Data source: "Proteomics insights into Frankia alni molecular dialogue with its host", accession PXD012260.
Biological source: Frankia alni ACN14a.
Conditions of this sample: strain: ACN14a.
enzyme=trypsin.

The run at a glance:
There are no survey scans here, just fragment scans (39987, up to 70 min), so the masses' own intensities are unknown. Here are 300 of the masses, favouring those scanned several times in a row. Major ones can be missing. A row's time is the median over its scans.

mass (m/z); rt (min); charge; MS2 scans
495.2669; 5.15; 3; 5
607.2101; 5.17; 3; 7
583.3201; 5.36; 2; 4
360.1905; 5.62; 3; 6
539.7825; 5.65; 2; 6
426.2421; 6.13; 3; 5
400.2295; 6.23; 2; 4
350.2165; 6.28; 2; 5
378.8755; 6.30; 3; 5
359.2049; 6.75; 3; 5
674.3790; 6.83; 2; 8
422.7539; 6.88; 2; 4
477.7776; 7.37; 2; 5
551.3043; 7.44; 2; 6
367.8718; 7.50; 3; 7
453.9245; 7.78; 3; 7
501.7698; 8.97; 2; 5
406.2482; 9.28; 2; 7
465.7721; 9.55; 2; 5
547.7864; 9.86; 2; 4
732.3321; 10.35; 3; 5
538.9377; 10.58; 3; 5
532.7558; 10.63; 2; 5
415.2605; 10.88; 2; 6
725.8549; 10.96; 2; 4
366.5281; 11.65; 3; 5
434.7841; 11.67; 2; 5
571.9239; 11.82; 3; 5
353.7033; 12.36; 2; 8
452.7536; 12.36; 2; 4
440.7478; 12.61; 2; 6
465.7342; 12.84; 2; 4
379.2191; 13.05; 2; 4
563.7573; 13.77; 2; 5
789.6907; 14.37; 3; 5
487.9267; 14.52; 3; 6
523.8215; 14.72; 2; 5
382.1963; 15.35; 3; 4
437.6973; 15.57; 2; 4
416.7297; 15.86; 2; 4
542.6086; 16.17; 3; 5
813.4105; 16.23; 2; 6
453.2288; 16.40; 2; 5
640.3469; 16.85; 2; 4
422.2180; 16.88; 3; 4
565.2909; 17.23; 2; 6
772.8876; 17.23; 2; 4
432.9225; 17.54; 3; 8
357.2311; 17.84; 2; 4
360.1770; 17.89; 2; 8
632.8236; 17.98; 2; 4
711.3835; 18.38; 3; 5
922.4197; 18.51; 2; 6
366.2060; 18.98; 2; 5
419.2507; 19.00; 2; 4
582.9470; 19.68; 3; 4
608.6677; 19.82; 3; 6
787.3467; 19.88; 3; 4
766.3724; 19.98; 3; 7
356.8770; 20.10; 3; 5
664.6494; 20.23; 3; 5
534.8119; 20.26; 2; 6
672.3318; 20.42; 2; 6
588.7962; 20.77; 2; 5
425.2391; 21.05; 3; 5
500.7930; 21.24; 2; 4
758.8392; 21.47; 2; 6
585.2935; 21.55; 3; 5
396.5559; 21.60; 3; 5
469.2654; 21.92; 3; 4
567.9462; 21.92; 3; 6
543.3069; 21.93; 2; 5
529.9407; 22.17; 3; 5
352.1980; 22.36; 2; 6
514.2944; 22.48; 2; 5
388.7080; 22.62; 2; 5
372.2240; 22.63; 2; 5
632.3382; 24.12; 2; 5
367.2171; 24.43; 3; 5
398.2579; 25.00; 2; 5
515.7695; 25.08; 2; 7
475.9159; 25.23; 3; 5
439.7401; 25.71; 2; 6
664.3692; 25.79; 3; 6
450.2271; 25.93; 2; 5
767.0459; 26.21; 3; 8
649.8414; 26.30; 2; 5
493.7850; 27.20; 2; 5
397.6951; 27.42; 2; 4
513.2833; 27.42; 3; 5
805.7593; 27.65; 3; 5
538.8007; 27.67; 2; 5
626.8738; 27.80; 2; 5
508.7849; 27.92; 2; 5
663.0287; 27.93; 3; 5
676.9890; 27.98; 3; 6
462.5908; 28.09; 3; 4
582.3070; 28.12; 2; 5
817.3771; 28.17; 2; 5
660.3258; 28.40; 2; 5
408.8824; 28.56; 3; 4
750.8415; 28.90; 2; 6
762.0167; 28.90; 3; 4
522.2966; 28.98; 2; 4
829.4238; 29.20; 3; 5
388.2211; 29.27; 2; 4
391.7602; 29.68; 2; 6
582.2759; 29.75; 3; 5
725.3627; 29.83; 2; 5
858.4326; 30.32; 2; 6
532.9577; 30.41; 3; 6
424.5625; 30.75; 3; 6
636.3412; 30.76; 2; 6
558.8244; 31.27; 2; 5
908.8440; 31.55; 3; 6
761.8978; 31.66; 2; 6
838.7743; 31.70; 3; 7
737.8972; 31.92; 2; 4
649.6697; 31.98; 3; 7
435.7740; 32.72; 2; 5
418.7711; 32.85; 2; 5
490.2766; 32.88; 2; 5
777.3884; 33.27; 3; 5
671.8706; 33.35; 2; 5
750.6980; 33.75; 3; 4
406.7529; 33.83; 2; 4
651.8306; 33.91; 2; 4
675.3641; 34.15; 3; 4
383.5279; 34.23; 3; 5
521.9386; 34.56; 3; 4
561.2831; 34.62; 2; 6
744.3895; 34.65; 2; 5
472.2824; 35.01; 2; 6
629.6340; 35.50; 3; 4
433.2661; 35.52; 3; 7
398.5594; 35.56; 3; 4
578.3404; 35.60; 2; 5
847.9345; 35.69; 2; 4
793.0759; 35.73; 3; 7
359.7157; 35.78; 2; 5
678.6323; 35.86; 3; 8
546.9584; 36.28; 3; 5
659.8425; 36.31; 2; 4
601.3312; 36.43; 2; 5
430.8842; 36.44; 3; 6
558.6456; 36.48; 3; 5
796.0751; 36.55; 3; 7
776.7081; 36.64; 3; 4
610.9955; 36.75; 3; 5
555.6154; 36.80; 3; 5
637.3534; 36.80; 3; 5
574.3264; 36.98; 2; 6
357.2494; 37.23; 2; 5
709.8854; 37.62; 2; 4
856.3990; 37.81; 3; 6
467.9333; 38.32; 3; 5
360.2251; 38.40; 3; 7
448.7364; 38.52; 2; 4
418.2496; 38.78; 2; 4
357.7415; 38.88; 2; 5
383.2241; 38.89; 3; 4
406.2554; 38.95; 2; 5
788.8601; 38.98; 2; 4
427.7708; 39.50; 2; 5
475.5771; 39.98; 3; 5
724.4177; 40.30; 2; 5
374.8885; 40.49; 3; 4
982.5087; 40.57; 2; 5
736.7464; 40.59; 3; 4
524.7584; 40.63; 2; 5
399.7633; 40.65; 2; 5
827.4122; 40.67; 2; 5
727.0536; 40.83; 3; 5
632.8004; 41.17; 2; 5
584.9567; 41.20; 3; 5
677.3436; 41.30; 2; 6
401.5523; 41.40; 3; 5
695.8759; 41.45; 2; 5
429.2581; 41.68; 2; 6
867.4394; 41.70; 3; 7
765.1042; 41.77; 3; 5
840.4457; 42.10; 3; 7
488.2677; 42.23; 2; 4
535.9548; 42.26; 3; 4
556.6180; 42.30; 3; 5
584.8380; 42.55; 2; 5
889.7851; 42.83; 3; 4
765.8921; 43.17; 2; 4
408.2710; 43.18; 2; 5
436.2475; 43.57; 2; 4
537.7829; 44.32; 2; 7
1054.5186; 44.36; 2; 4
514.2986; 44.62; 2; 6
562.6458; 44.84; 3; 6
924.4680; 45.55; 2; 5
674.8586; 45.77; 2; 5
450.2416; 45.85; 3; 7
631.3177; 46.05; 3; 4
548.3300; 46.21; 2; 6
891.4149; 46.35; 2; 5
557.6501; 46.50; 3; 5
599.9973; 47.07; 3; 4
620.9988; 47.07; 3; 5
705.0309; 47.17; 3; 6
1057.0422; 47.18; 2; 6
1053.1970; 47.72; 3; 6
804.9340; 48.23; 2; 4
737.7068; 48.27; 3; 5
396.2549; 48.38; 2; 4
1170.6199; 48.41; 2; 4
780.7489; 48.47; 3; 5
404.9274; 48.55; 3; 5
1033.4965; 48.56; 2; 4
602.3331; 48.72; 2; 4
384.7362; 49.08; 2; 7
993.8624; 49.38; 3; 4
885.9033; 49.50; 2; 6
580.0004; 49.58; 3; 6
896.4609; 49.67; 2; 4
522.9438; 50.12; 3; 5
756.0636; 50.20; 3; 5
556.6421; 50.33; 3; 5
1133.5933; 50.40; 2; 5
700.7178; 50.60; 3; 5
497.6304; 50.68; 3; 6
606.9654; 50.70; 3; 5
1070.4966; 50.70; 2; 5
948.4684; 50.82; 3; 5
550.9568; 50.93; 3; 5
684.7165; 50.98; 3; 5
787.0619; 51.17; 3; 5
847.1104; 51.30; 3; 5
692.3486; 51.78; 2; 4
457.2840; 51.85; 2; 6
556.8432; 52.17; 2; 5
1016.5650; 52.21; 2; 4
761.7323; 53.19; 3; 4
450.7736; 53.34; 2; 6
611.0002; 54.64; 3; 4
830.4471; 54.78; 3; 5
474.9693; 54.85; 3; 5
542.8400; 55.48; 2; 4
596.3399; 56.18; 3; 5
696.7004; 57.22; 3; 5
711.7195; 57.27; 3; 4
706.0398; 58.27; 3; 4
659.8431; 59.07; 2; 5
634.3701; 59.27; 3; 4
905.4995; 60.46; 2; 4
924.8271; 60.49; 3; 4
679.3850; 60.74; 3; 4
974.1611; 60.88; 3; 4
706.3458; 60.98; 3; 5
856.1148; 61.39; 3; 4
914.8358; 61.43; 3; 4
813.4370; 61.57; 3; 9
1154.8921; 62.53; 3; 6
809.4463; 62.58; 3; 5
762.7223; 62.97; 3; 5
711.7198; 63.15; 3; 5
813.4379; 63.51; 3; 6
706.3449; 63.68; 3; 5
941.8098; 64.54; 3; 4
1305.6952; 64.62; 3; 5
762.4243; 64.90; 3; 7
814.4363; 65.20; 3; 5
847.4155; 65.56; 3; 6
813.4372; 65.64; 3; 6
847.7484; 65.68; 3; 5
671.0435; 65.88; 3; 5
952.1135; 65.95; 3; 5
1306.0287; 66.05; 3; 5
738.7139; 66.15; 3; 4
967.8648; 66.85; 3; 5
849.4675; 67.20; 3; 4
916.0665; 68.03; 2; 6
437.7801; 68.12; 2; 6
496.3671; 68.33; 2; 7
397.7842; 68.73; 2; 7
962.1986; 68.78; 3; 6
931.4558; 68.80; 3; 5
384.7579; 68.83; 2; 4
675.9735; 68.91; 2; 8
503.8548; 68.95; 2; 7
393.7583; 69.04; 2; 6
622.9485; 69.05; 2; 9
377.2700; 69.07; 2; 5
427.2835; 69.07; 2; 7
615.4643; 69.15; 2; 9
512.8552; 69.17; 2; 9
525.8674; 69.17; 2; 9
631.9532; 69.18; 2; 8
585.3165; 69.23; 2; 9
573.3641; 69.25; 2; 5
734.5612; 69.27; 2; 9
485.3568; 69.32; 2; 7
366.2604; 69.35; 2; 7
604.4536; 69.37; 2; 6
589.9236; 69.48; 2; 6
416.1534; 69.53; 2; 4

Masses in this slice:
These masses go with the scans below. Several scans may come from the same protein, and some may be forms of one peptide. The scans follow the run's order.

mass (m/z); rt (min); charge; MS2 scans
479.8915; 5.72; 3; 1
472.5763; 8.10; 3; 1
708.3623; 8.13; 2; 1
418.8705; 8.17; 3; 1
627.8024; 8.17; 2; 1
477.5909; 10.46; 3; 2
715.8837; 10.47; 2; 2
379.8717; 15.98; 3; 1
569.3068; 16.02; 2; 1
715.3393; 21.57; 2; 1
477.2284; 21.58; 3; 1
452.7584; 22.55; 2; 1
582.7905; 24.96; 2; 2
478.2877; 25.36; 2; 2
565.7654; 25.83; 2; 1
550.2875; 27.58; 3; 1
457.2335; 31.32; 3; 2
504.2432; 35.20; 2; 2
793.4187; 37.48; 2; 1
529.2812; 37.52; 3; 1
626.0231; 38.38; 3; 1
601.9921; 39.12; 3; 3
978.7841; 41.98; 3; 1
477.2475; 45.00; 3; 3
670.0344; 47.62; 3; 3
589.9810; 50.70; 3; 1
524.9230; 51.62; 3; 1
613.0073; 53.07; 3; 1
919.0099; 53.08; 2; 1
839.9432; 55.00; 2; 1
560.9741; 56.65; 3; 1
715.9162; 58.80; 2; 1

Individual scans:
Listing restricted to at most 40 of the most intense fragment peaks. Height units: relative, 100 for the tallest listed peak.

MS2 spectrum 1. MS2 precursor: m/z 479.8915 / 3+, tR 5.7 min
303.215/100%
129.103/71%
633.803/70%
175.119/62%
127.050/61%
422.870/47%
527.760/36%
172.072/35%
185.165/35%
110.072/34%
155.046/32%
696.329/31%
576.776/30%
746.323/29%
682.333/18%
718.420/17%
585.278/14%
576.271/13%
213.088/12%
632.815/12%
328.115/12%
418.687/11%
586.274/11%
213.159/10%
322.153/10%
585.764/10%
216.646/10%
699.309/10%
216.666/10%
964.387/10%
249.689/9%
Assignment: GNPDTEKDYDKR, very strong, 99%
Fragment annotation: y2 at 303.215 | y10 2+ at 633.803 | y1 at 175.119 | y10 3+ at 422.870 | y8 2+ at 527.760 | b2 at 172.072 | b2-NH3 at 155.046 | y5 at 696.329 | y9 2+ at 585.278 | y9-H2O 2+ at 576.271 | int PD at 213.088

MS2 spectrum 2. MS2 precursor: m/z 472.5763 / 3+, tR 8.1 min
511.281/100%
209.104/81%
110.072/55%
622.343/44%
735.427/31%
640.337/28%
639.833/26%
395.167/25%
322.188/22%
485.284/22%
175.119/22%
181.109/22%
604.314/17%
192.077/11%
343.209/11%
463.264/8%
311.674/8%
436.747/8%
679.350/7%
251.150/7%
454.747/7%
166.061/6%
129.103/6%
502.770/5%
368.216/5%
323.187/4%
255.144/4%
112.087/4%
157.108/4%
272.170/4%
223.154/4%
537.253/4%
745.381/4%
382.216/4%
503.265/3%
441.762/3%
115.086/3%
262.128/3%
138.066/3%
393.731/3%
Assignment: HAADPQRPAEPAR, very strong, 98%
Fragment annotation: y9 2+ at 511.281 | b2 at 209.104 | H immonium at 110.072 | y6 at 640.337 | y12 2+ at 639.833 | b4 at 395.167 | y1 at 175.119 | a2 at 181.109 | y11 2+ at 604.314 | y3 at 343.209 | int PQRPAE at 679.350 | y9-NH3 2+ at 502.770 | R-NH3 immonium at 112.087 | y1-H2O at 157.108 | b3-H2O at 262.128

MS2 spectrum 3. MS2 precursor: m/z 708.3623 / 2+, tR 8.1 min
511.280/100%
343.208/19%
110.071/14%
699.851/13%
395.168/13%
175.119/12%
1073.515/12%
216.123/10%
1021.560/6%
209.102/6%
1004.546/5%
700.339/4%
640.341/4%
Same neutral mass as scan 2, in a different charge state and at about the same time. Recurring here: scan 2's b2, b4, y1, y3, y6 and y9 2+.
Assignment: HAADPQRPAEPAR, strong, 90%
Fragment annotation: y9 2+ at 511.280 | y3 at 343.208 | H immonium at 110.071 | prec-NH3 2+ at 699.851 | b4 at 395.168 | y1 at 175.119 | b10 at 1073.515 | y9 at 1021.560 | b2 at 209.102 | y6 at 640.341

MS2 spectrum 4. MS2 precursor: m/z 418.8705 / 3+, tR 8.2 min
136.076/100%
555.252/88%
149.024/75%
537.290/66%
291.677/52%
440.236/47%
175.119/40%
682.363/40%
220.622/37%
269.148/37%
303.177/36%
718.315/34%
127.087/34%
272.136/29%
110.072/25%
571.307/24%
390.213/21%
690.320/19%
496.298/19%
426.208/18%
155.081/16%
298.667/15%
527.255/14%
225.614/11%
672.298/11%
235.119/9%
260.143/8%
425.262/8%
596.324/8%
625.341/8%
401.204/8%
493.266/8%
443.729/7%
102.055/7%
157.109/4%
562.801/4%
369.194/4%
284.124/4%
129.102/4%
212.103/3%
Assignment: RDPGEYPHGAR, very strong, 99%
Fragment annotation: Y immonium at 136.076 | b5 at 555.252 | y5 at 537.290 | y4 at 440.236 | y1 at 175.119 | y4 2+ at 220.622 | y5 2+ at 269.148 | y3 at 303.177 | b6 at 718.315 | int PG-CO at 127.087 | b2 at 272.136 | H immonium at 110.072 | a6 at 690.320 | b4 at 426.208 | int PG at 155.081 | a5 at 527.255 | int PH at 235.119 | E immonium at 102.055 | y1-H2O at 157.109 | int PGE at 284.124

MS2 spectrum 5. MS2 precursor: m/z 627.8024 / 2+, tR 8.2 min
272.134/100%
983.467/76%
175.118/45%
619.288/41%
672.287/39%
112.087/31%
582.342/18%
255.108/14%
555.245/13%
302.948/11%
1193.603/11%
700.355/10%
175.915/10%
The same neutral mass as scan 4, in a different charge state and at about the same time. Shared peaks include scan 4's b2, b5 and y1.
Assignment: RDPGEYPHGAR, strong, 90%
Fragment annotation: b2 at 272.134 | y9 at 983.467 | y1 at 175.118 | prec-NH3 2+ at 619.288 | R-NH3 immonium at 112.087 | b2-NH3 at 255.108 | b5 at 555.245 | y6 at 700.355

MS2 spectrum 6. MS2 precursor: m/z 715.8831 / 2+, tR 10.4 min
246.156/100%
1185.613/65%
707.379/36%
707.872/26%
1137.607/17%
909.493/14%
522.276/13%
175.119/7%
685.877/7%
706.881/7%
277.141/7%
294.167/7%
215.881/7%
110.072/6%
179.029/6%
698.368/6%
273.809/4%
Assignment: HRVEGVVVHGDAR, strong, 90%
Fragment annotation: y2 at 246.156 | b11 at 1185.613 | y11 at 1137.607 | y9 at 909.493 | b4 at 522.276 | y1 at 175.119 | prec-H2O 2+ at 706.881 | b2-NH3 at 277.141 | b2 at 294.167 | H immonium at 110.072

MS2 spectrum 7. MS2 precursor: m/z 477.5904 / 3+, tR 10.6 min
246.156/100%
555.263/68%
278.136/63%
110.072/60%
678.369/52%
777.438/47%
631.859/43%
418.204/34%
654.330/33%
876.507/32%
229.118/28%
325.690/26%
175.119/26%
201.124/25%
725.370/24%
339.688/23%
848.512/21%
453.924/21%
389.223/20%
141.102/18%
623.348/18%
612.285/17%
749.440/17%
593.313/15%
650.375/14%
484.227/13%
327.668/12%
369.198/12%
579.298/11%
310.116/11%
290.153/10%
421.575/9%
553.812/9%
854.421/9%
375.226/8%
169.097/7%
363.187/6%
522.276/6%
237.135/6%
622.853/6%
The same neutral mass as scan 6, in a different charge state and at about the same time. Shared peaks include that scan's b4, y1 and y2.
Assignment: HRVEGVVVHGDAR, very strong, 98%
Fragment annotation: y2 at 246.156 | y5 at 555.263 | y5 2+ at 278.136 | H immonium at 110.072 | b6 at 678.369 | b7 at 777.438 | y4 at 418.204 | y6 at 654.330 | b8 at 876.507 | int VE at 229.118 | y1 at 175.119 | int VE-CO at 201.124 | b6 2+ at 339.688 | a8 at 848.512 | b7 2+ at 389.223 | a7 at 749.440 | b11 2+ at 593.313 | a6 at 650.375 | y6 2+ at 327.668 | b5 at 579.298 | int HGD at 310.116 | b5 2+ at 290.153 | b3-H2O at 375.226 | b4 at 522.276 | int VH at 237.135

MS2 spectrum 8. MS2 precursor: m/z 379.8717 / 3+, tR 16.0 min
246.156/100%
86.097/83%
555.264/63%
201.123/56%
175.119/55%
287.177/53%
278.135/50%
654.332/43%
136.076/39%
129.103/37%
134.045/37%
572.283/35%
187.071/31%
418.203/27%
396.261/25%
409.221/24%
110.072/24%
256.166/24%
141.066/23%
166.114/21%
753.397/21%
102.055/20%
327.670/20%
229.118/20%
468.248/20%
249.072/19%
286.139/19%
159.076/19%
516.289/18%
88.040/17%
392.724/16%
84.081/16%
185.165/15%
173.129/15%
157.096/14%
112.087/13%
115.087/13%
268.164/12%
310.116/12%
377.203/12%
Relative to scan 7, this peptide measures about 293.16 Da lighter. The peaks in common include scan 7's y1, y2, y4, y5, y5 2+, y6 and y6 2+. Shifted by that mass: that scan's b4 to 229.118 (b2 here), b5 to 286.139 (b3 here).
Assignment: VEGVVVHGDAR, very strong, 99%
Fragment annotation: y2 at 246.156 | y5 at 555.264 | a2 at 201.123 | y1 at 175.119 | y5 2+ at 278.135 | y6 at 654.332 | int GV-CO at 129.103 | int EG at 187.071 | y4 at 418.203 | H immonium at 110.072 | int GVV at 256.166 | y7 at 753.397 | E immonium at 102.055 | y6 2+ at 327.670 | b2 at 229.118 | b3 at 286.139 | int EG-CO at 159.076 | D immonium at 88.040 | int GV at 157.096 | R-NH3 immonium at 112.087 | int HGD at 310.116 | y7 2+ at 377.203

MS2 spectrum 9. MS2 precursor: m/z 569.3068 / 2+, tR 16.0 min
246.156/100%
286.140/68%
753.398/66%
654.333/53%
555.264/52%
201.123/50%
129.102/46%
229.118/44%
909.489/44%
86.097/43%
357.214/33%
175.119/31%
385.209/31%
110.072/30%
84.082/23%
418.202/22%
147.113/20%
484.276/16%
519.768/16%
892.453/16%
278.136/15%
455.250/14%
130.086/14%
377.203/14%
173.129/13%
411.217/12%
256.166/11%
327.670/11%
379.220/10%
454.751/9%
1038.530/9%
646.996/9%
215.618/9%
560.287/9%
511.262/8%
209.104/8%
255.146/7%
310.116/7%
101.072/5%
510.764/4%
The same neutral mass as scan 8, in a different charge state and at about the same time. Shared peaks include that scan's y2, y4, y5, y5 2+, y6, y6 2+, y7 and y7 2+.
Assignment: VEGVVVHGDAR, very strong, 99%
Fragment annotation: y2 at 246.156 | b3 at 286.140 | y7 at 753.398 | y6 at 654.333 | y5 at 555.264 | a2 at 201.123 | b2 at 229.118 | y9 at 909.489 | a4 at 357.214 | y1 at 175.119 | b4 at 385.209 | H immonium at 110.072 | y4 at 418.202 | b5 at 484.276 | y10 2+ at 519.768 | b9 at 892.453 | y5 2+ at 278.136 | y9 2+ at 455.250 | y7 2+ at 377.203 | int GVV at 256.166 | y6 2+ at 327.670 | y10 at 1038.530 | int HGD at 310.116 | y10-H2O 2+ at 510.764

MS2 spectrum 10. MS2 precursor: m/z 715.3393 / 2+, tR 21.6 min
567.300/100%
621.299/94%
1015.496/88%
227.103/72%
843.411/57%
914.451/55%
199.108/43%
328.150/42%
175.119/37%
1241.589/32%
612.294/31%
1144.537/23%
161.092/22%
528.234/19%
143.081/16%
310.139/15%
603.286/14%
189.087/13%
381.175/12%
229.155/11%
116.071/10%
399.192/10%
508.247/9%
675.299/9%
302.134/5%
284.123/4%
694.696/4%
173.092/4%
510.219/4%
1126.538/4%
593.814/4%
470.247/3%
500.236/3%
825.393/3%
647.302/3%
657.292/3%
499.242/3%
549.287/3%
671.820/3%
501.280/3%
Assignment: STPETAEFPASHR, very strong, 99%
Fragment annotation: y5 at 567.300 | y11 2+ at 621.299 | y9 at 1015.496 | int PE at 227.103 | y7 at 843.411 | y8 at 914.451 | int TP at 199.108 | int TPE at 328.150 | y1 at 175.119 | y11 at 1241.589 | y11-H2O 2+ at 612.294 | y10 at 1144.537 | a2 at 161.092 | int PETAE at 528.234 | int TPE-H2O at 310.139 | b2 at 189.087 | y9 2+ at 508.247 | int PETAEF at 675.299 | int ETA at 302.134 | int ETA-H2O at 284.123 | int TA at 173.092 | y4 at 470.247 | y7-H2O at 825.393 | y9-H2O 2+ at 499.242 | y5-H2O at 549.287 | y12 2+ at 671.820

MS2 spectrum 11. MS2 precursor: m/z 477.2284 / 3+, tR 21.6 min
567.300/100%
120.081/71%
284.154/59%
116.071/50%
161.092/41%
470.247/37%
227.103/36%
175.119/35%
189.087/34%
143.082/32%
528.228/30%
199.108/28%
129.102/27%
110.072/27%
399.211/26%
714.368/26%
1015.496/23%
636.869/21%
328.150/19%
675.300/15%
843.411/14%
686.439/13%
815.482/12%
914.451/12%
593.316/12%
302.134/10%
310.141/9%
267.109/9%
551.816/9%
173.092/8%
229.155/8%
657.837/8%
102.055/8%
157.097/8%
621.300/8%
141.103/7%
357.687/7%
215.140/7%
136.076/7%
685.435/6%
Same neutral mass as scan 10, at another charge and at about the same time. Recurring here: that scan's b2, y1, y4, y5, y7, y8, y9 and y11 2+.
Assignment: STPETAEFPASHR, very strong, 99%
Fragment annotation: y5 at 567.300 | F immonium at 120.081 | y5 2+ at 284.154 | a2 at 161.092 | y4 at 470.247 | int PE at 227.103 | y1 at 175.119 | b2 at 189.087 | int PETAE at 528.228 | int TP at 199.108 | H immonium at 110.072 | y3 at 399.211 | y6 at 714.368 | y9 at 1015.496 | int TPE at 328.150 | int PETAEF at 675.300 | y7 at 843.411 | y8 at 914.451 | int ETA at 302.134 | int TPE-H2O at 310.141 | int TA at 173.092 | E immonium at 102.055 | y11 2+ at 621.300 | y6 2+ at 357.687

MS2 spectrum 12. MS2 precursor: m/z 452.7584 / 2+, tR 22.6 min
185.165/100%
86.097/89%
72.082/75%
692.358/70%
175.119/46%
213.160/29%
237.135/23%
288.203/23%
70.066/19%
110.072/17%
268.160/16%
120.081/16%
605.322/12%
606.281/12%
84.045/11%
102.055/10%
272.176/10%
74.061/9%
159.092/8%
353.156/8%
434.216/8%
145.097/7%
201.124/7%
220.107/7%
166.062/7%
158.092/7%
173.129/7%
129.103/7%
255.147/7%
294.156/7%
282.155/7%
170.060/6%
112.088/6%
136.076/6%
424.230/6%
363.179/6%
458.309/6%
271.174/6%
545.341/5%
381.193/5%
Assignment: VLSSTEIR, very strong, 99%
Fragment annotation: a2 at 185.165 | L/I immonium at 86.097 | V immonium at 72.082 | y6 at 692.358 | y1 at 175.119 | b2 at 213.160 | y2 at 288.203 | y5 at 605.322 | E-H2O immonium at 84.045 | E immonium at 102.055 | T immonium at 74.061 | int LS at 201.124 | y1-NH3 at 158.092 | int LS-CO at 173.129 | R-NH3 immonium at 112.088 | y2-NH3 at 271.174

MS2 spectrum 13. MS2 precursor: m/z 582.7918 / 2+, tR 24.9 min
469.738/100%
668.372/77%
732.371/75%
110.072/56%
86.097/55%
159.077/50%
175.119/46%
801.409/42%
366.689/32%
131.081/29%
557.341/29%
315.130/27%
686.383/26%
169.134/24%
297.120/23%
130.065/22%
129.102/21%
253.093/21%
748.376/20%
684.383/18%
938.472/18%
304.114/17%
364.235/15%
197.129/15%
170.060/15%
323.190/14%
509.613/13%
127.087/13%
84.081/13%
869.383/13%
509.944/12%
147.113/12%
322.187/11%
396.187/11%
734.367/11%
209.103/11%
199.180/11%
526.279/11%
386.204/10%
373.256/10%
Assignment: SASSVPM[Oxidation]DVVR isolated at M+1, very weak, 30%; STDIANM[Oxidation]GLAR, very weak, 10%
The fragments do not clearly separate these candidates.
Fragment annotation, taking the likeliest candidate: y6-CH4SO at 668.372 | y6 at 732.371 | b2 at 159.077 | y1 at 175.119 | y6 2+ at 366.689 | a2 at 131.081 | b4-H2O at 315.130 | y3 at 373.256

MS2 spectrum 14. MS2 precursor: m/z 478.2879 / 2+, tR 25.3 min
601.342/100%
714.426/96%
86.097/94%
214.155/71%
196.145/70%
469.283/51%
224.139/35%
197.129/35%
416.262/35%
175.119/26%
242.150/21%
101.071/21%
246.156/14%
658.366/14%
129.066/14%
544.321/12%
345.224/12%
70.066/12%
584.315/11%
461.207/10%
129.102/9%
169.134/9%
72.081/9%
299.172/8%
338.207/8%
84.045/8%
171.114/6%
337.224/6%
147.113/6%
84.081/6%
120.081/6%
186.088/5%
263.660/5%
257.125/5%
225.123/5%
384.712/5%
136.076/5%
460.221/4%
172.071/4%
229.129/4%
Assignment: QIIGQAVAR, very strong, 99%
Fragment annotation: y6 at 601.342 | y7 at 714.426 | L/I immonium at 86.097 | a2 at 214.155 | prec-H2O 2+ at 469.283 | b2-H2O at 224.139 | y4 at 416.262 | y1 at 175.119 | b2 at 242.150 | a1 at 101.071 | y2 at 246.156 | y5 at 544.321 | y3 at 345.224 | y6-NH3 at 584.315 | V immonium at 72.081 | int IGQ at 299.172 | b3-NH3 at 338.207 | Q-NH3 immonium at 84.045 | int IG at 171.114 | b3-H2O at 337.224 | int GQ at 186.088 | int GQA at 257.125 | b2-NH3 at 225.123 | y2-NH3 at 229.129

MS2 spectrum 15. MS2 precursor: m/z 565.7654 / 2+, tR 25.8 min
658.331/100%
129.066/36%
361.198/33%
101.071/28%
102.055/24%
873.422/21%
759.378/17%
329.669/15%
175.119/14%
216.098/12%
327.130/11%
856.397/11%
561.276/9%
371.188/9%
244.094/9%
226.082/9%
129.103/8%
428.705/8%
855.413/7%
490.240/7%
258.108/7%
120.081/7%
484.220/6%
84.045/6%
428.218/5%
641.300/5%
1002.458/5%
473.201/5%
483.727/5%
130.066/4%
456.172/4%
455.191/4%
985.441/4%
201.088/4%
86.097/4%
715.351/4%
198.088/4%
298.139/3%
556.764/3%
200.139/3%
Assignment: GAENTPAEWR, very strong, 99%
Fragment annotation: y5 at 658.331 | b2 at 129.066 | y2 at 361.198 | a2 at 101.071 | E immonium at 102.055 | y7 at 873.422 | y6 at 759.378 | y5 2+ at 329.669 | y1 at 175.119 | int NT at 216.098 | y7-NH3 at 856.397 | y4 at 561.276 | y6-H2O 2+ at 371.188 | int EN at 244.094 | int EN-H2O at 226.082 | y7-NH3 2+ at 428.705 | y7-H2O at 855.413 | y3 at 490.240 | b3 at 258.108 | int PAEW at 484.220 | E-H2O immonium at 84.045 | y8 at 1002.458 | b5 at 473.201 | b5-NH3 at 456.172 | b5-H2O at 455.191 | y8-NH3 at 985.441 | int AE at 201.088 | int NT-H2O at 198.088 | int PAE at 298.139 | prec-H2O 2+ at 556.764

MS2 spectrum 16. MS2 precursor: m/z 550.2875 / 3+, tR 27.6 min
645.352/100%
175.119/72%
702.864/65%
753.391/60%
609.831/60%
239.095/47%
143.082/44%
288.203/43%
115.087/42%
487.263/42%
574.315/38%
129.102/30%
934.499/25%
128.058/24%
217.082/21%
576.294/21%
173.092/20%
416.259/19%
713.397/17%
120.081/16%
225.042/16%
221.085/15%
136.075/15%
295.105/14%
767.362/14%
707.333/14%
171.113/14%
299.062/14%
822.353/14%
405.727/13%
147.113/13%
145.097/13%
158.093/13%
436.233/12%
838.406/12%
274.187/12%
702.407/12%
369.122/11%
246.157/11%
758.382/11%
Assignment: AATDAAGRPVTGYEIR isolated at M+1, very strong, 99%
Fragment annotation: y12 2+ at 645.352 | y1 at 175.119 | y13 2+ at 702.864 | y14 2+ at 753.391 | y11 2+ at 609.831 | b2 at 143.082 | y2 at 288.203 | a2 at 115.087 | y10 2+ at 574.315 | y8 at 934.499 | int TD at 217.082 | int AT at 173.092 | Y immonium at 136.075 | int AT-CO at 145.097 | y1-NH3 at 158.093

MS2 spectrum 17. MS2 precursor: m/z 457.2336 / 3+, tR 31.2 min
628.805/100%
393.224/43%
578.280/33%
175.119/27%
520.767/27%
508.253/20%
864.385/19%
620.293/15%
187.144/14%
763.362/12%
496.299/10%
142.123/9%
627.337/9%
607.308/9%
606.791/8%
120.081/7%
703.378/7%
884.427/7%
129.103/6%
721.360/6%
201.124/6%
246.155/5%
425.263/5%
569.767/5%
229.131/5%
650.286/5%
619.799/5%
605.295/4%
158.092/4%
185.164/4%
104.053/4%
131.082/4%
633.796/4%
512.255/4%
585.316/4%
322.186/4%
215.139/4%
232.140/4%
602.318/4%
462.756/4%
Assignment: ITDRYNVDFAR, very strong, 99%
Fragment annotation: y10 2+ at 628.805 | y3 at 393.224 | y9 2+ at 578.280 | y1 at 175.119 | y8 2+ at 520.767 | y4 at 508.253 | y10-NH3 2+ at 620.293 | a2 at 187.144 | F immonium at 120.081 | y7 at 884.427 | y6 at 721.360 | y2 at 246.155 | y9-NH3 2+ at 569.767 | y2-NH3 at 229.131 | y10-H2O 2+ at 619.799 | y1-NH3 at 158.092 | y8-NH3 2+ at 512.255 | b2 at 215.139

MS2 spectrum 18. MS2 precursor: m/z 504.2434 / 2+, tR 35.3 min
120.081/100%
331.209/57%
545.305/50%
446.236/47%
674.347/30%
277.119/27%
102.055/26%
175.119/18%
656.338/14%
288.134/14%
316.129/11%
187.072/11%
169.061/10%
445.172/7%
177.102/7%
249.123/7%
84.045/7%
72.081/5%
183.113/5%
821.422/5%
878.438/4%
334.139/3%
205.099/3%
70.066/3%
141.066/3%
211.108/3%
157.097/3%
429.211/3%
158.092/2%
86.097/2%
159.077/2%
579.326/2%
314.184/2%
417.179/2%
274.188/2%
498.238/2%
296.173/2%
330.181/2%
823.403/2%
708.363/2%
Assignment: EGFEVDGVR, very strong, 99%
Fragment annotation: F immonium at 120.081 | y3 at 331.209 | y5 at 545.305 | y4 at 446.236 | y6 at 674.347 | int FE at 277.119 | a1 at 102.055 | y1 at 175.119 | y6-H2O at 656.338 | b3-H2O at 316.129 | b2 at 187.072 | b2-H2O at 169.061 | b4-H2O at 445.172 | int GF-CO at 177.102 | int FE-CO at 249.123 | E-H2O immonium at 84.045 | V immonium at 72.081 | y7 at 821.422 | y8 at 878.438 | b3 at 334.139 | int GF at 205.099 | int GV at 157.097 | y4-NH3 at 429.211 | y1-NH3 at 158.092 | a2 at 159.077 | y3-NH3 at 314.184 | y2 at 274.188

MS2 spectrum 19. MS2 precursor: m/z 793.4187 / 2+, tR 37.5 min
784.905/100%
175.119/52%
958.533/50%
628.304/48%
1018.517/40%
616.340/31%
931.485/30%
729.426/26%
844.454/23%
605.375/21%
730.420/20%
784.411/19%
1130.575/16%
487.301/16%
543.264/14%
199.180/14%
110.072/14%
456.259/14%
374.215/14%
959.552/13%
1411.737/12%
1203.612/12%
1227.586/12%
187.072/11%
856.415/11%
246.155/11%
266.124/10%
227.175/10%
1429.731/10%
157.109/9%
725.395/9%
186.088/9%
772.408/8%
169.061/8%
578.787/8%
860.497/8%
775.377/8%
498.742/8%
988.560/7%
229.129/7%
Assignment: RVAEGDVESAAAALAR, very strong, 99%
Fragment annotation: prec-NH3 2+ at 784.905 | y1 at 175.119 | y10 at 958.533 | b6 at 628.304 | y8 at 730.420 | prec-H2O 2+ at 784.411 | y12 at 1130.575 | b11 2+ at 543.264 | b4 at 456.259 | b15 at 1411.737 | b13 at 1227.586 | int EG at 187.072 | b8 at 856.415 | y2 at 246.155 | y15 at 1429.731 | y1-H2O at 157.109 | int EG-H2O at 169.061 | b12 2+ at 578.787 | b10-H2O 2+ at 498.742 | y2-NH3 at 229.129

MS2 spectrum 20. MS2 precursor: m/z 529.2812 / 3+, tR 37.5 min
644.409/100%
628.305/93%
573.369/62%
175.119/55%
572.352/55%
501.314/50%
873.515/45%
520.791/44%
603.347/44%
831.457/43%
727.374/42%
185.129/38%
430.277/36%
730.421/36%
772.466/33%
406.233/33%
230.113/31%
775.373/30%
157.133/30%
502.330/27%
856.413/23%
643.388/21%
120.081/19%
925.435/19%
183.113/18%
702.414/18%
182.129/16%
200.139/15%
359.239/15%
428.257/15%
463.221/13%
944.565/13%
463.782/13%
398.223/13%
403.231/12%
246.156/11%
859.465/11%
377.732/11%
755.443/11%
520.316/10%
The same neutral mass as scan 19, in a different charge state and at about the same time. Shared peaks include that scan's b6, b8, y1, y2 and y8.
Assignment: RVAEGDVESAAAALAR, very strong, 99%
Fragment annotation: b6 at 628.305 | y1 at 175.119 | y6 at 572.352 | y5 at 501.314 | b7 at 727.374 | y4 at 430.277 | y8 at 730.421 | int SAA at 230.113 | b8 at 856.413 | y7 at 643.388 | b2-NH3 2+ at 120.081 | b9-H2O at 925.435 | y3 at 359.239 | b9-H2O 2+ at 463.221 | y2 at 246.156 | y9 at 859.465
Likely co-fragmented peptide: LATQAATLLR (2+, m/z 529.32): b2 at 185.129 | y5 at 573.369 | y6 at 644.409 | y7 at 772.466 | y8 at 873.515

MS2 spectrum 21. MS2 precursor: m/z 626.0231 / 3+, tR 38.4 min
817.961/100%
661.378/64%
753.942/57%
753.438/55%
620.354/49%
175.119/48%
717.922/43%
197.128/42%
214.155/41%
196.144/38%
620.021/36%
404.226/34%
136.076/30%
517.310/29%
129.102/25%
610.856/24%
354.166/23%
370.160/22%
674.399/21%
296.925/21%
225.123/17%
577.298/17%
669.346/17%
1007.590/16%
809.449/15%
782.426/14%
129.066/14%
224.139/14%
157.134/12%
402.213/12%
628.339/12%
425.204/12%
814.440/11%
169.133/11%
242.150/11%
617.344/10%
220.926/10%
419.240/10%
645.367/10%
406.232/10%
Assignment: QIEALTGRPVHGVVPFR, very strong, 99%
Fragment annotation: y15 2+ at 817.961 | y12 2+ at 661.378 | y14 2+ iso1 at 753.942 | y14 2+ at 753.438 | prec-NH3 3+ at 620.354 | y1 at 175.119 | y13 2+ at 717.922 | int PV at 197.128 | a2 at 214.155 | prec-H2O 3+ at 620.021 | y11 2+ at 610.856 | b3-NH3 at 354.166 | y6 at 674.399 | b2-NH3 at 225.123 | y15-NH3 2+ at 809.449 | b2-H2O at 224.139 | y3-NH3 at 402.213 | b4-NH3 at 425.204 | int PV-CO at 169.133 | b2 at 242.150 | y3 at 419.240 | y7 2+ at 406.232

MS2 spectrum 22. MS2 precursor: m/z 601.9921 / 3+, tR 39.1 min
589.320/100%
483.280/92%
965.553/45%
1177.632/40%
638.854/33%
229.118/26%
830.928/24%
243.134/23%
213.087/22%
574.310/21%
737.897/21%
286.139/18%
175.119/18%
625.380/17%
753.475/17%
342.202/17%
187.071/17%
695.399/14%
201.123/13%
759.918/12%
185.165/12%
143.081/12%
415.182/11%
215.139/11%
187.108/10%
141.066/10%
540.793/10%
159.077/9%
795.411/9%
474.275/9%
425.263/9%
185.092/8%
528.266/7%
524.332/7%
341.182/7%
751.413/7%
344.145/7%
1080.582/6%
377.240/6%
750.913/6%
Assignment: ADVELVPDPDKTVLHR, very strong, 99%
Fragment annotation: y10 2+ at 589.320 | y8 2+ at 483.280 | y8 at 965.553 | y10 at 1177.632 | y11 2+ at 638.854 | int VE at 229.118 | int EL at 243.134 | int PD at 213.087 | b14-H2O 2+ at 737.897 | b3 at 286.139 | y1 at 175.119 | y5 at 625.380 | y6 at 753.475 | int VEL at 342.202 | b2 at 187.071 | y12 2+ at 695.399 | int TV at 201.123 | y13 2+ at 759.918 | b4 at 415.182 | int EL-CO at 215.139 | y9 2+ at 540.793 | a2 at 159.077 | y8-H2O 2+ at 474.275 | y3 at 425.263 | int PD-CO at 185.092 | b5 at 528.266 | y4 at 524.332 | int PDK at 341.182 | y13-H2O 2+ iso1 at 751.413 | int DVE at 344.145 | y9 at 1080.582 | y6 2+ at 377.240 | y13-H2O 2+ at 750.913

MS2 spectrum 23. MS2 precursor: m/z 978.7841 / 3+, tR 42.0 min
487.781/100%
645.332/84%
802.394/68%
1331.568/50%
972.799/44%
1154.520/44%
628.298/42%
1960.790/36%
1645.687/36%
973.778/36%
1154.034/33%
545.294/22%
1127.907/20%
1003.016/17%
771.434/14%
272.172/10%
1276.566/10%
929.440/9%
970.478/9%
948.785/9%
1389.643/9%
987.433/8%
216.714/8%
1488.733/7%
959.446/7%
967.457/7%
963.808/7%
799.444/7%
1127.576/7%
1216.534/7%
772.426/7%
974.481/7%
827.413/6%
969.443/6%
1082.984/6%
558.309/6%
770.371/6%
Assignment: GAVREDAAGC[Carbamidomethyl]TQDAQDAEDSVAAAFRPR, strong, 90%
Fragment annotation: y9 2+ at 487.781 | y12 2+ at 645.332 | y15 2+ at 802.394 | b13 at 1331.568 | b6 at 628.298 | b19 at 1960.790 | b16 at 1645.687 | y22 2+ at 1154.034 | y10 2+ at 545.294 | y7-NH3 at 771.434 | y2 at 272.172 | b10 at 987.433 | b12 at 1216.534 | b9 at 827.413 | y20 2+ at 1082.984 | y4-NH3 at 558.309 | b8 at 770.371

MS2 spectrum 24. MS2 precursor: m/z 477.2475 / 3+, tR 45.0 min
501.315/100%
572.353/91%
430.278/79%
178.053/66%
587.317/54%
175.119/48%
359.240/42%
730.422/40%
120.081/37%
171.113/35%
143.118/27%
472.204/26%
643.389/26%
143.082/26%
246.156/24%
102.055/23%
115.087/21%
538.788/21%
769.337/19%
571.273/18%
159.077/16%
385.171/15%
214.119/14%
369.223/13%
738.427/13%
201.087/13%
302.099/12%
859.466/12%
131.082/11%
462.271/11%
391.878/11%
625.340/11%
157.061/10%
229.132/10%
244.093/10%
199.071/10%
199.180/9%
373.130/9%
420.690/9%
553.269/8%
Against scan 20, the neutral mass is about 156.10 Da lighter. Recurring here: scan 20's y2, y3, y4, y5, y6, y7, y8 and y9. Moved by the same mass: scan 20's b6 to 472.204 (b5 here), b7 to 571.273 (b6 here).
Assignment: VAEGDVESAAAALAR, very strong, 99%
Fragment annotation: y5 at 501.315 | y6 at 572.353 | y4 at 430.278 | y1 at 175.119 | y3 at 359.240 | y8 at 730.422 | b2 at 171.113 | a2 at 143.118 | b5 at 472.204 | y7 at 643.389 | int AA at 143.082 | y2 at 246.156 | E immonium at 102.055 | int AA-CO at 115.087 | b8-H2O at 769.337 | b6 at 571.273 | int SA at 159.077 | int AAA at 214.119 | int AE at 201.087 | int EGD at 302.099 | y9 at 859.466 | int SA-CO at 131.082 | y2-NH3 at 229.132

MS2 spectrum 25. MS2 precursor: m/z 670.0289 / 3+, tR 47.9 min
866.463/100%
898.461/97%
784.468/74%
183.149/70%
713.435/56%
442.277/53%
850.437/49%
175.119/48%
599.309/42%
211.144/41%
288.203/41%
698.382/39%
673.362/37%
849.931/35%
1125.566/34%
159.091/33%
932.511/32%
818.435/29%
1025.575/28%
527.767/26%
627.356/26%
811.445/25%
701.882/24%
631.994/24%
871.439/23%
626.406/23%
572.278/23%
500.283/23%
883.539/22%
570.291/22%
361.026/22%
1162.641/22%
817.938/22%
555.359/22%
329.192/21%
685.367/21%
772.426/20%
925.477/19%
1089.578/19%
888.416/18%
Assignment: LPPPEFVHGM[Oxidation]LVEQLGAR isolated at M+2, moderate, 80%
Fragment annotation: y16-CH4SO 2+ at 866.463 | y16 2+ at 898.461 | a2 at 183.149 | y15 2+ iso1 at 850.437 | y1 at 175.119 | y16 3+ at 599.309 | b2 at 211.144 | y6 at 673.362 | y15 2+ at 849.931 | y15-CH4SO 2+ iso1 at 818.435 | y10-CH4SO at 1025.575 | int PPEFV at 570.291 | y15-CH4SO 2+ at 817.938 | y7 at 772.426 | y10 at 1089.578

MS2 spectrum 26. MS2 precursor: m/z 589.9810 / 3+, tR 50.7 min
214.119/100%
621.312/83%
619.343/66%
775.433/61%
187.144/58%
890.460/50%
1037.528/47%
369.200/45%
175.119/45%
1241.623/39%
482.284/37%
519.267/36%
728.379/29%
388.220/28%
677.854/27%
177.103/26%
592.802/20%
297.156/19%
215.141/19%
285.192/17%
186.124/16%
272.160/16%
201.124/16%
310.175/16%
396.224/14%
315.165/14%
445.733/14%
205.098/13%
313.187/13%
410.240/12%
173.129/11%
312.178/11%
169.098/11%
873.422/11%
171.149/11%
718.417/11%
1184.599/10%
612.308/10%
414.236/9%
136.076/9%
Assignment: GGVVTIGFFDGVHLGHR, very strong, 99%
Fragment annotation: b3 at 214.119 | y11 2+ at 621.312 | y5 at 619.343 | y7 at 775.433 | int TI-CO at 187.144 | y8 at 890.460 | y9 at 1037.528 | y3 at 369.200 | y1 at 175.119 | y11 at 1241.623 | y4 at 482.284 | y9 2+ at 519.267 | y13 2+ at 728.379 | y7 2+ at 388.220 | y12 2+ at 677.854 | int GF-CO at 177.103 | y10 2+ at 592.802 | int TI at 215.141 | a4 at 285.192 | a3 at 186.124 | int TIG at 272.160 | int VT at 201.124 | y5 2+ at 310.175 | b5-H2O at 396.224 | y8 2+ at 445.733 | int GF at 205.098 | b4 at 313.187 | int VT-CO at 173.129 | y2 at 312.178 | y6 at 718.417 | y10 at 1184.599 | y11-H2O 2+ at 612.308 | b5 at 414.236

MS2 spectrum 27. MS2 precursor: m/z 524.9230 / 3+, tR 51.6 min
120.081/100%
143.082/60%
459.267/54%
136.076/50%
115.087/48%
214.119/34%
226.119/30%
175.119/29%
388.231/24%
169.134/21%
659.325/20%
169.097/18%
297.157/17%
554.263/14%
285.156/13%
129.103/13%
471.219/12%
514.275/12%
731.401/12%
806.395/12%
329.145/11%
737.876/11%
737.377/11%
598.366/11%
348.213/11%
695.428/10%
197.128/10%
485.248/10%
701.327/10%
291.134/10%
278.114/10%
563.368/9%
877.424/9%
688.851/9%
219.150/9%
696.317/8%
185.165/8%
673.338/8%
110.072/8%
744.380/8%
Assignment: no confident match

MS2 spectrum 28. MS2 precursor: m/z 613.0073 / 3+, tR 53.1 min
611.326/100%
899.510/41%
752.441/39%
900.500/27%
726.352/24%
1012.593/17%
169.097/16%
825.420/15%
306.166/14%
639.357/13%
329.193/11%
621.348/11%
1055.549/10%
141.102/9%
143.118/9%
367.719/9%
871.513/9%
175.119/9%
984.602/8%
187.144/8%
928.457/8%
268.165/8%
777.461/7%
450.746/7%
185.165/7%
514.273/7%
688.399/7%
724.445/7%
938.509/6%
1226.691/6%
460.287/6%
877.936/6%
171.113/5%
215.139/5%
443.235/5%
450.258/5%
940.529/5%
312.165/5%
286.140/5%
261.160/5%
Assignment: RNPVATLFLVDPANPGR, very strong, 99%
Fragment annotation: y6 at 611.326 | b8 at 899.510 | b7 at 752.441 | y7 at 726.352 | b9 at 1012.593 | int PA at 169.097 | y8 at 825.420 | y6 2+ at 306.166 | b6 at 639.357 | y3 at 329.193 | b6-H2O at 621.348 | int PA-CO at 141.102 | b7-H2O 2+ at 367.719 | a8 at 871.513 | y1 at 175.119 | a9 at 984.602 | int TL-CO at 187.144 | int PVA at 268.165 | y5 at 514.273 | a7 at 724.445 | y9 at 938.509 | b11 at 1226.691 | int TL at 215.139 | y4 at 443.235 | b8 2+ at 450.258 | y3-NH3 at 312.165 | int LF at 261.160
Likely co-fragmented peptide: AVDYYAVLGVR (2+, m/z 613.33): b2 at 171.113 | b3 at 286.140 | y7 at 777.461 | y8 at 940.529 | y9 at 1055.549

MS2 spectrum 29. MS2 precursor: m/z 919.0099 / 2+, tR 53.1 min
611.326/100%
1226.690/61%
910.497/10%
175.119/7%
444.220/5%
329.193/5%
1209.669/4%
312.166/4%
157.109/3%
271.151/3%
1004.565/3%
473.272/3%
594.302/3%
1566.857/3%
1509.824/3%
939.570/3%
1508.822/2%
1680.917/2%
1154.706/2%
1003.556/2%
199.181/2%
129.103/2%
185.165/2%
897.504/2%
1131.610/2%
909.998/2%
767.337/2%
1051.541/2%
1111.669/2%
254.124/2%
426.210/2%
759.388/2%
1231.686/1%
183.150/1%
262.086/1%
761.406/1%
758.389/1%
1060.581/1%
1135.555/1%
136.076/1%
Same neutral mass as scan 28, in a different charge state and at about the same time. Recurring here: that scan's b11, y1, y3 and y6.
Assignment: RNPVATLFLVDPANPGR, strong, 90%
Fragment annotation: y6 at 611.326 | b11 at 1226.690 | prec-NH3 2+ at 910.497 | y1 at 175.119 | y3 at 329.193 | b11-NH3 at 1209.669 | y3-NH3 at 312.166 | y1-H2O at 157.109 | b2 at 271.151 | y6-NH3 at 594.302 | y15 at 1566.857 | b14 iso1 at 1509.824 | b14 at 1508.822 | y16 at 1680.917 | prec-H2O 2+ at 909.998 | b10 at 1111.669 | b2-NH3 at 254.124 | y4-NH3 at 426.210

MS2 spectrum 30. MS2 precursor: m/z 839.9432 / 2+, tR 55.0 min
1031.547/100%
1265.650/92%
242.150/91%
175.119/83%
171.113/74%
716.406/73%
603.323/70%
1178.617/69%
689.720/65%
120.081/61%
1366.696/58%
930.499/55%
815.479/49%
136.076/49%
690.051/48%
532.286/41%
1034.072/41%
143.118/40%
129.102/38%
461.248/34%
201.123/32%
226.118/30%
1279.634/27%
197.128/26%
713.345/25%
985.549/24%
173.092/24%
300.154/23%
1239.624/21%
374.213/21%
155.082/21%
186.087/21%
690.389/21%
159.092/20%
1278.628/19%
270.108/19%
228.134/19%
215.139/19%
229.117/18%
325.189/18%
Assignment: GLAATSFTDVLAASGAAR, very strong, 99%
Fragment annotation: y11 at 1031.547 | y13 at 1265.650 | b3 at 242.150 | y1 at 175.119 | b2 at 171.113 | y8 at 716.406 | y7 at 603.323 | y12 at 1178.617 | F immonium at 120.081 | y14 at 1366.696 | y10 at 930.499 | y9 at 815.479 | y6 at 532.286 | a2 at 143.118 | y5 at 461.248 | int AT at 173.092 | y4 at 374.213 | int AT-H2O at 155.082

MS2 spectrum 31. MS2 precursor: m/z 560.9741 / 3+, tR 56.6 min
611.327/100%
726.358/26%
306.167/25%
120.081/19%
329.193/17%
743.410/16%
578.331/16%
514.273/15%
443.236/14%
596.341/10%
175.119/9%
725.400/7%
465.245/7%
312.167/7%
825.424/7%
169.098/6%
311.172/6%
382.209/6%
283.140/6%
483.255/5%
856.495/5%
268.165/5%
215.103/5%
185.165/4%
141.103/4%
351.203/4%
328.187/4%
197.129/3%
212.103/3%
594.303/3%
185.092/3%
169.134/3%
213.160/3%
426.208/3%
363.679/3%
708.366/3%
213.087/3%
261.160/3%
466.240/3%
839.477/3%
Relative to scan 28, this peptide measures about 156.10 Da lighter. The peaks in common include scan 28's y1, y3, y4, y5, y6, y6 2+, y7 and y8. Moved by the same mass: that scan's b6 to 483.255 (b5 here), b7 to 596.341 (b6 here), b8 to 743.410 (b7 here), b9 to 856.495 (b8 here).
Assignment: NPVATLFLVDPANPGR, very strong, 99%
Fragment annotation: y6 at 611.327 | y7 at 726.358 | y6 2+ at 306.167 | F immonium at 120.081 | y3 at 329.193 | b7 at 743.410 | b6-H2O at 578.331 | y5 at 514.273 | y4 at 443.236 | b6 at 596.341 | y1 at 175.119 | b7-H2O at 725.400 | b5-H2O at 465.245 | y3-NH3 at 312.167 | y8 at 825.424 | int PA at 169.098 | b3 at 311.172 | b4 at 382.209 | int PAN at 283.140 | b5 at 483.255 | b8 at 856.495 | int PVA at 268.165 | int VD at 215.103 | int LV-CO at 185.165 | int PA-CO at 141.103 | int LVD at 328.187 | int PV at 197.129 | b2 at 212.103 | y6-NH3 at 594.303 | int DP-CO at 185.092 | int PV-CO at 169.134 | int LV at 213.160 | y4-NH3 at 426.208 | y7 2+ at 363.679 | int DP at 213.087 | int LF at 261.160

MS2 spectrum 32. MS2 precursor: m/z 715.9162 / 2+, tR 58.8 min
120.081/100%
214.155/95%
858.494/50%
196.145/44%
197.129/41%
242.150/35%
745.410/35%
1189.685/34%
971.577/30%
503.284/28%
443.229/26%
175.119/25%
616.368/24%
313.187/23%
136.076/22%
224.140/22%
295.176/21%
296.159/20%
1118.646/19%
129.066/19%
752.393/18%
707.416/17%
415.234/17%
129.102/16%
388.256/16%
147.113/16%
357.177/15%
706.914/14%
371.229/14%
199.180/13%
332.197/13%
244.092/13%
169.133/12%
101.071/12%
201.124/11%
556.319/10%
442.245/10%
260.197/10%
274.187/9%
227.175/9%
Assignment: QIAFLLEIDQLK, very strong, 99%
Fragment annotation: F immonium at 120.081 | a2 at 214.155 | y7 at 858.494 | b2 at 242.150 | y6 at 745.410 | y10 at 1189.685 | y8 at 971.577 | y4 at 503.284 | b4-NH3 at 443.229 | y5 at 616.368 | b3 at 313.187 | b2-H2O at 224.140 | b3-H2O at 295.176 | b3-NH3 at 296.159 | y9 at 1118.646 | prec-H2O 2+ iso1 at 707.416 | y1-H2O at 129.102 | y3 at 388.256 | y1 at 147.113 | int IDQ at 357.177 | prec-H2O 2+ at 706.914 | y3-NH3 at 371.229 | int LL-CO at 199.180 | int IAF at 332.197 | int DQ at 244.092 | a1 at 101.071 | b5-NH3 at 556.319 | b4-H2O at 442.245 | y2 at 260.197 | int LL at 227.175

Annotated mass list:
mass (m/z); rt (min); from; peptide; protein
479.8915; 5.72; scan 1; GNPDTEKDYDKR; Molecular chaperone DnaJ (Q0RJ52)
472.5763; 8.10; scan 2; HAADPQRPAEPAR; Molecular chaperone GrpE (Heat shock protein) (Q0RDF0)
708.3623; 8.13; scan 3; HAADPQRPAEPAR; Molecular chaperone GrpE (Heat shock protein) (Q0RDF0)
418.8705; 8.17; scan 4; RDPGEYPHGAR; Molecular chaperone GrpE (Heat shock protein) (Q0RDF0)
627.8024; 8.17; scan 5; RDPGEYPHGAR; Molecular chaperone GrpE (Heat shock protein) (Q0RDF0)
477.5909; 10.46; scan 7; HRVEGVVVHGDAR; ribF
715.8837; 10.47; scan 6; HRVEGVVVHGDAR; ribF
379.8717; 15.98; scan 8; VEGVVVHGDAR; ribF
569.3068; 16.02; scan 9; VEGVVVHGDAR; ribF
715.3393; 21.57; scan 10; STPETAEFPASHR; Oxidoreductase (Q0RMX0)
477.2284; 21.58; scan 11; STPETAEFPASHR; Oxidoreductase (Q0RMX0)
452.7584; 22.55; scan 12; VLSSTEIR; ribF
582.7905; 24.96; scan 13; SASSVPM[Oxidation]DVVR isolated at M+1 (only a guess); Histidine kinase/HSP90-like ATPase domain-containing protein (Q0RBZ1), if the peptide is right
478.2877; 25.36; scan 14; QIIGQAVAR; ribF
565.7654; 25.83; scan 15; GAENTPAEWR; ribF
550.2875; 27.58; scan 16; AATDAAGRPVTGYEIR isolated at M+1; bioD
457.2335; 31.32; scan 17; ITDRYNVDFAR; Oxidoreductase (Q0RMX0)
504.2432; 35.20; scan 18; EGFEVDGVR; ribF
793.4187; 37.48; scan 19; RVAEGDVESAAAALAR; ribF
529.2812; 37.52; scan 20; RVAEGDVESAAAALAR; ribF
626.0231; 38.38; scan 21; QIEALTGRPVHGVVPFR; bioD
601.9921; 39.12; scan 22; ADVELVPDPDKTVLHR; Oxidoreductase (Q0RMX0)
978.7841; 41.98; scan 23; GAVREDAAGC[Carbamidomethyl]TQDAQDAEDSVAAAFRPR; Molecular chaperone GrpE (Heat shock protein) (Q0RDF0)
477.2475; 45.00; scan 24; VAEGDVESAAAALAR; ribF
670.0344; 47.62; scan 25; LPPPEFVHGM[Oxidation]LVEQLGAR isolated at M+2 (uncertain); ribF, if the peptide is right
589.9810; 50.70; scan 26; GGVVTIGFFDGVHLGHR; ribF
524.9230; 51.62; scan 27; no label; -
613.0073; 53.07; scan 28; RNPVATLFLVDPANPGR; Oxidoreductase (Q0RMX0)
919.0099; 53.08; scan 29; RNPVATLFLVDPANPGR; Oxidoreductase (Q0RMX0)
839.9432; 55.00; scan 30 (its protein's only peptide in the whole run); GLAATSFTDVLAASGAAR; TetR-family transcriptional regulator (Q0RC37) (rests on one peptide)
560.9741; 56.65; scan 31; NPVATLFLVDPANPGR; Oxidoreductase (Q0RMX0)
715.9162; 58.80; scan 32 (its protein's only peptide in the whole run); QIAFLLEIDQLK; HD domain-containing protein (Q0RHP9) (rests on one peptide)

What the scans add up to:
- Scans 2, 3, 4, 5 and 23: 3 peptides of Molecular chaperone GrpE (Heat shock protein) (FRAAL5894, Q0RDF0). These scans cover residues 406-418, 491-501 and 744-771 of its 940 residues.
- Scans 6, 7, 8, 9, 12, 14, 15, 18, 19, 20, 24 and 26: 9 peptides of Riboflavin biosynthesis protein (ribF, Q0RDS9). These scans cover residues 6-41, 146-154, 162-169, 171-186 and 188-200 of its 309 residues. Scan 25 may belong here too.
- Scans 10, 11, 17, 22, 28, 29 and 31: 5 peptides of Oxidoreductase (FRAAL2477, Q0RMX0). These scans cover residues 81-93, 143-159 and 165-191 of its 213 residues.
- Scans 16 and 21: 2 peptides of Cobyric acid synthase (bioD, Q0RLS3). These scans cover residues 222-238 and 410-425 of its 531 residues.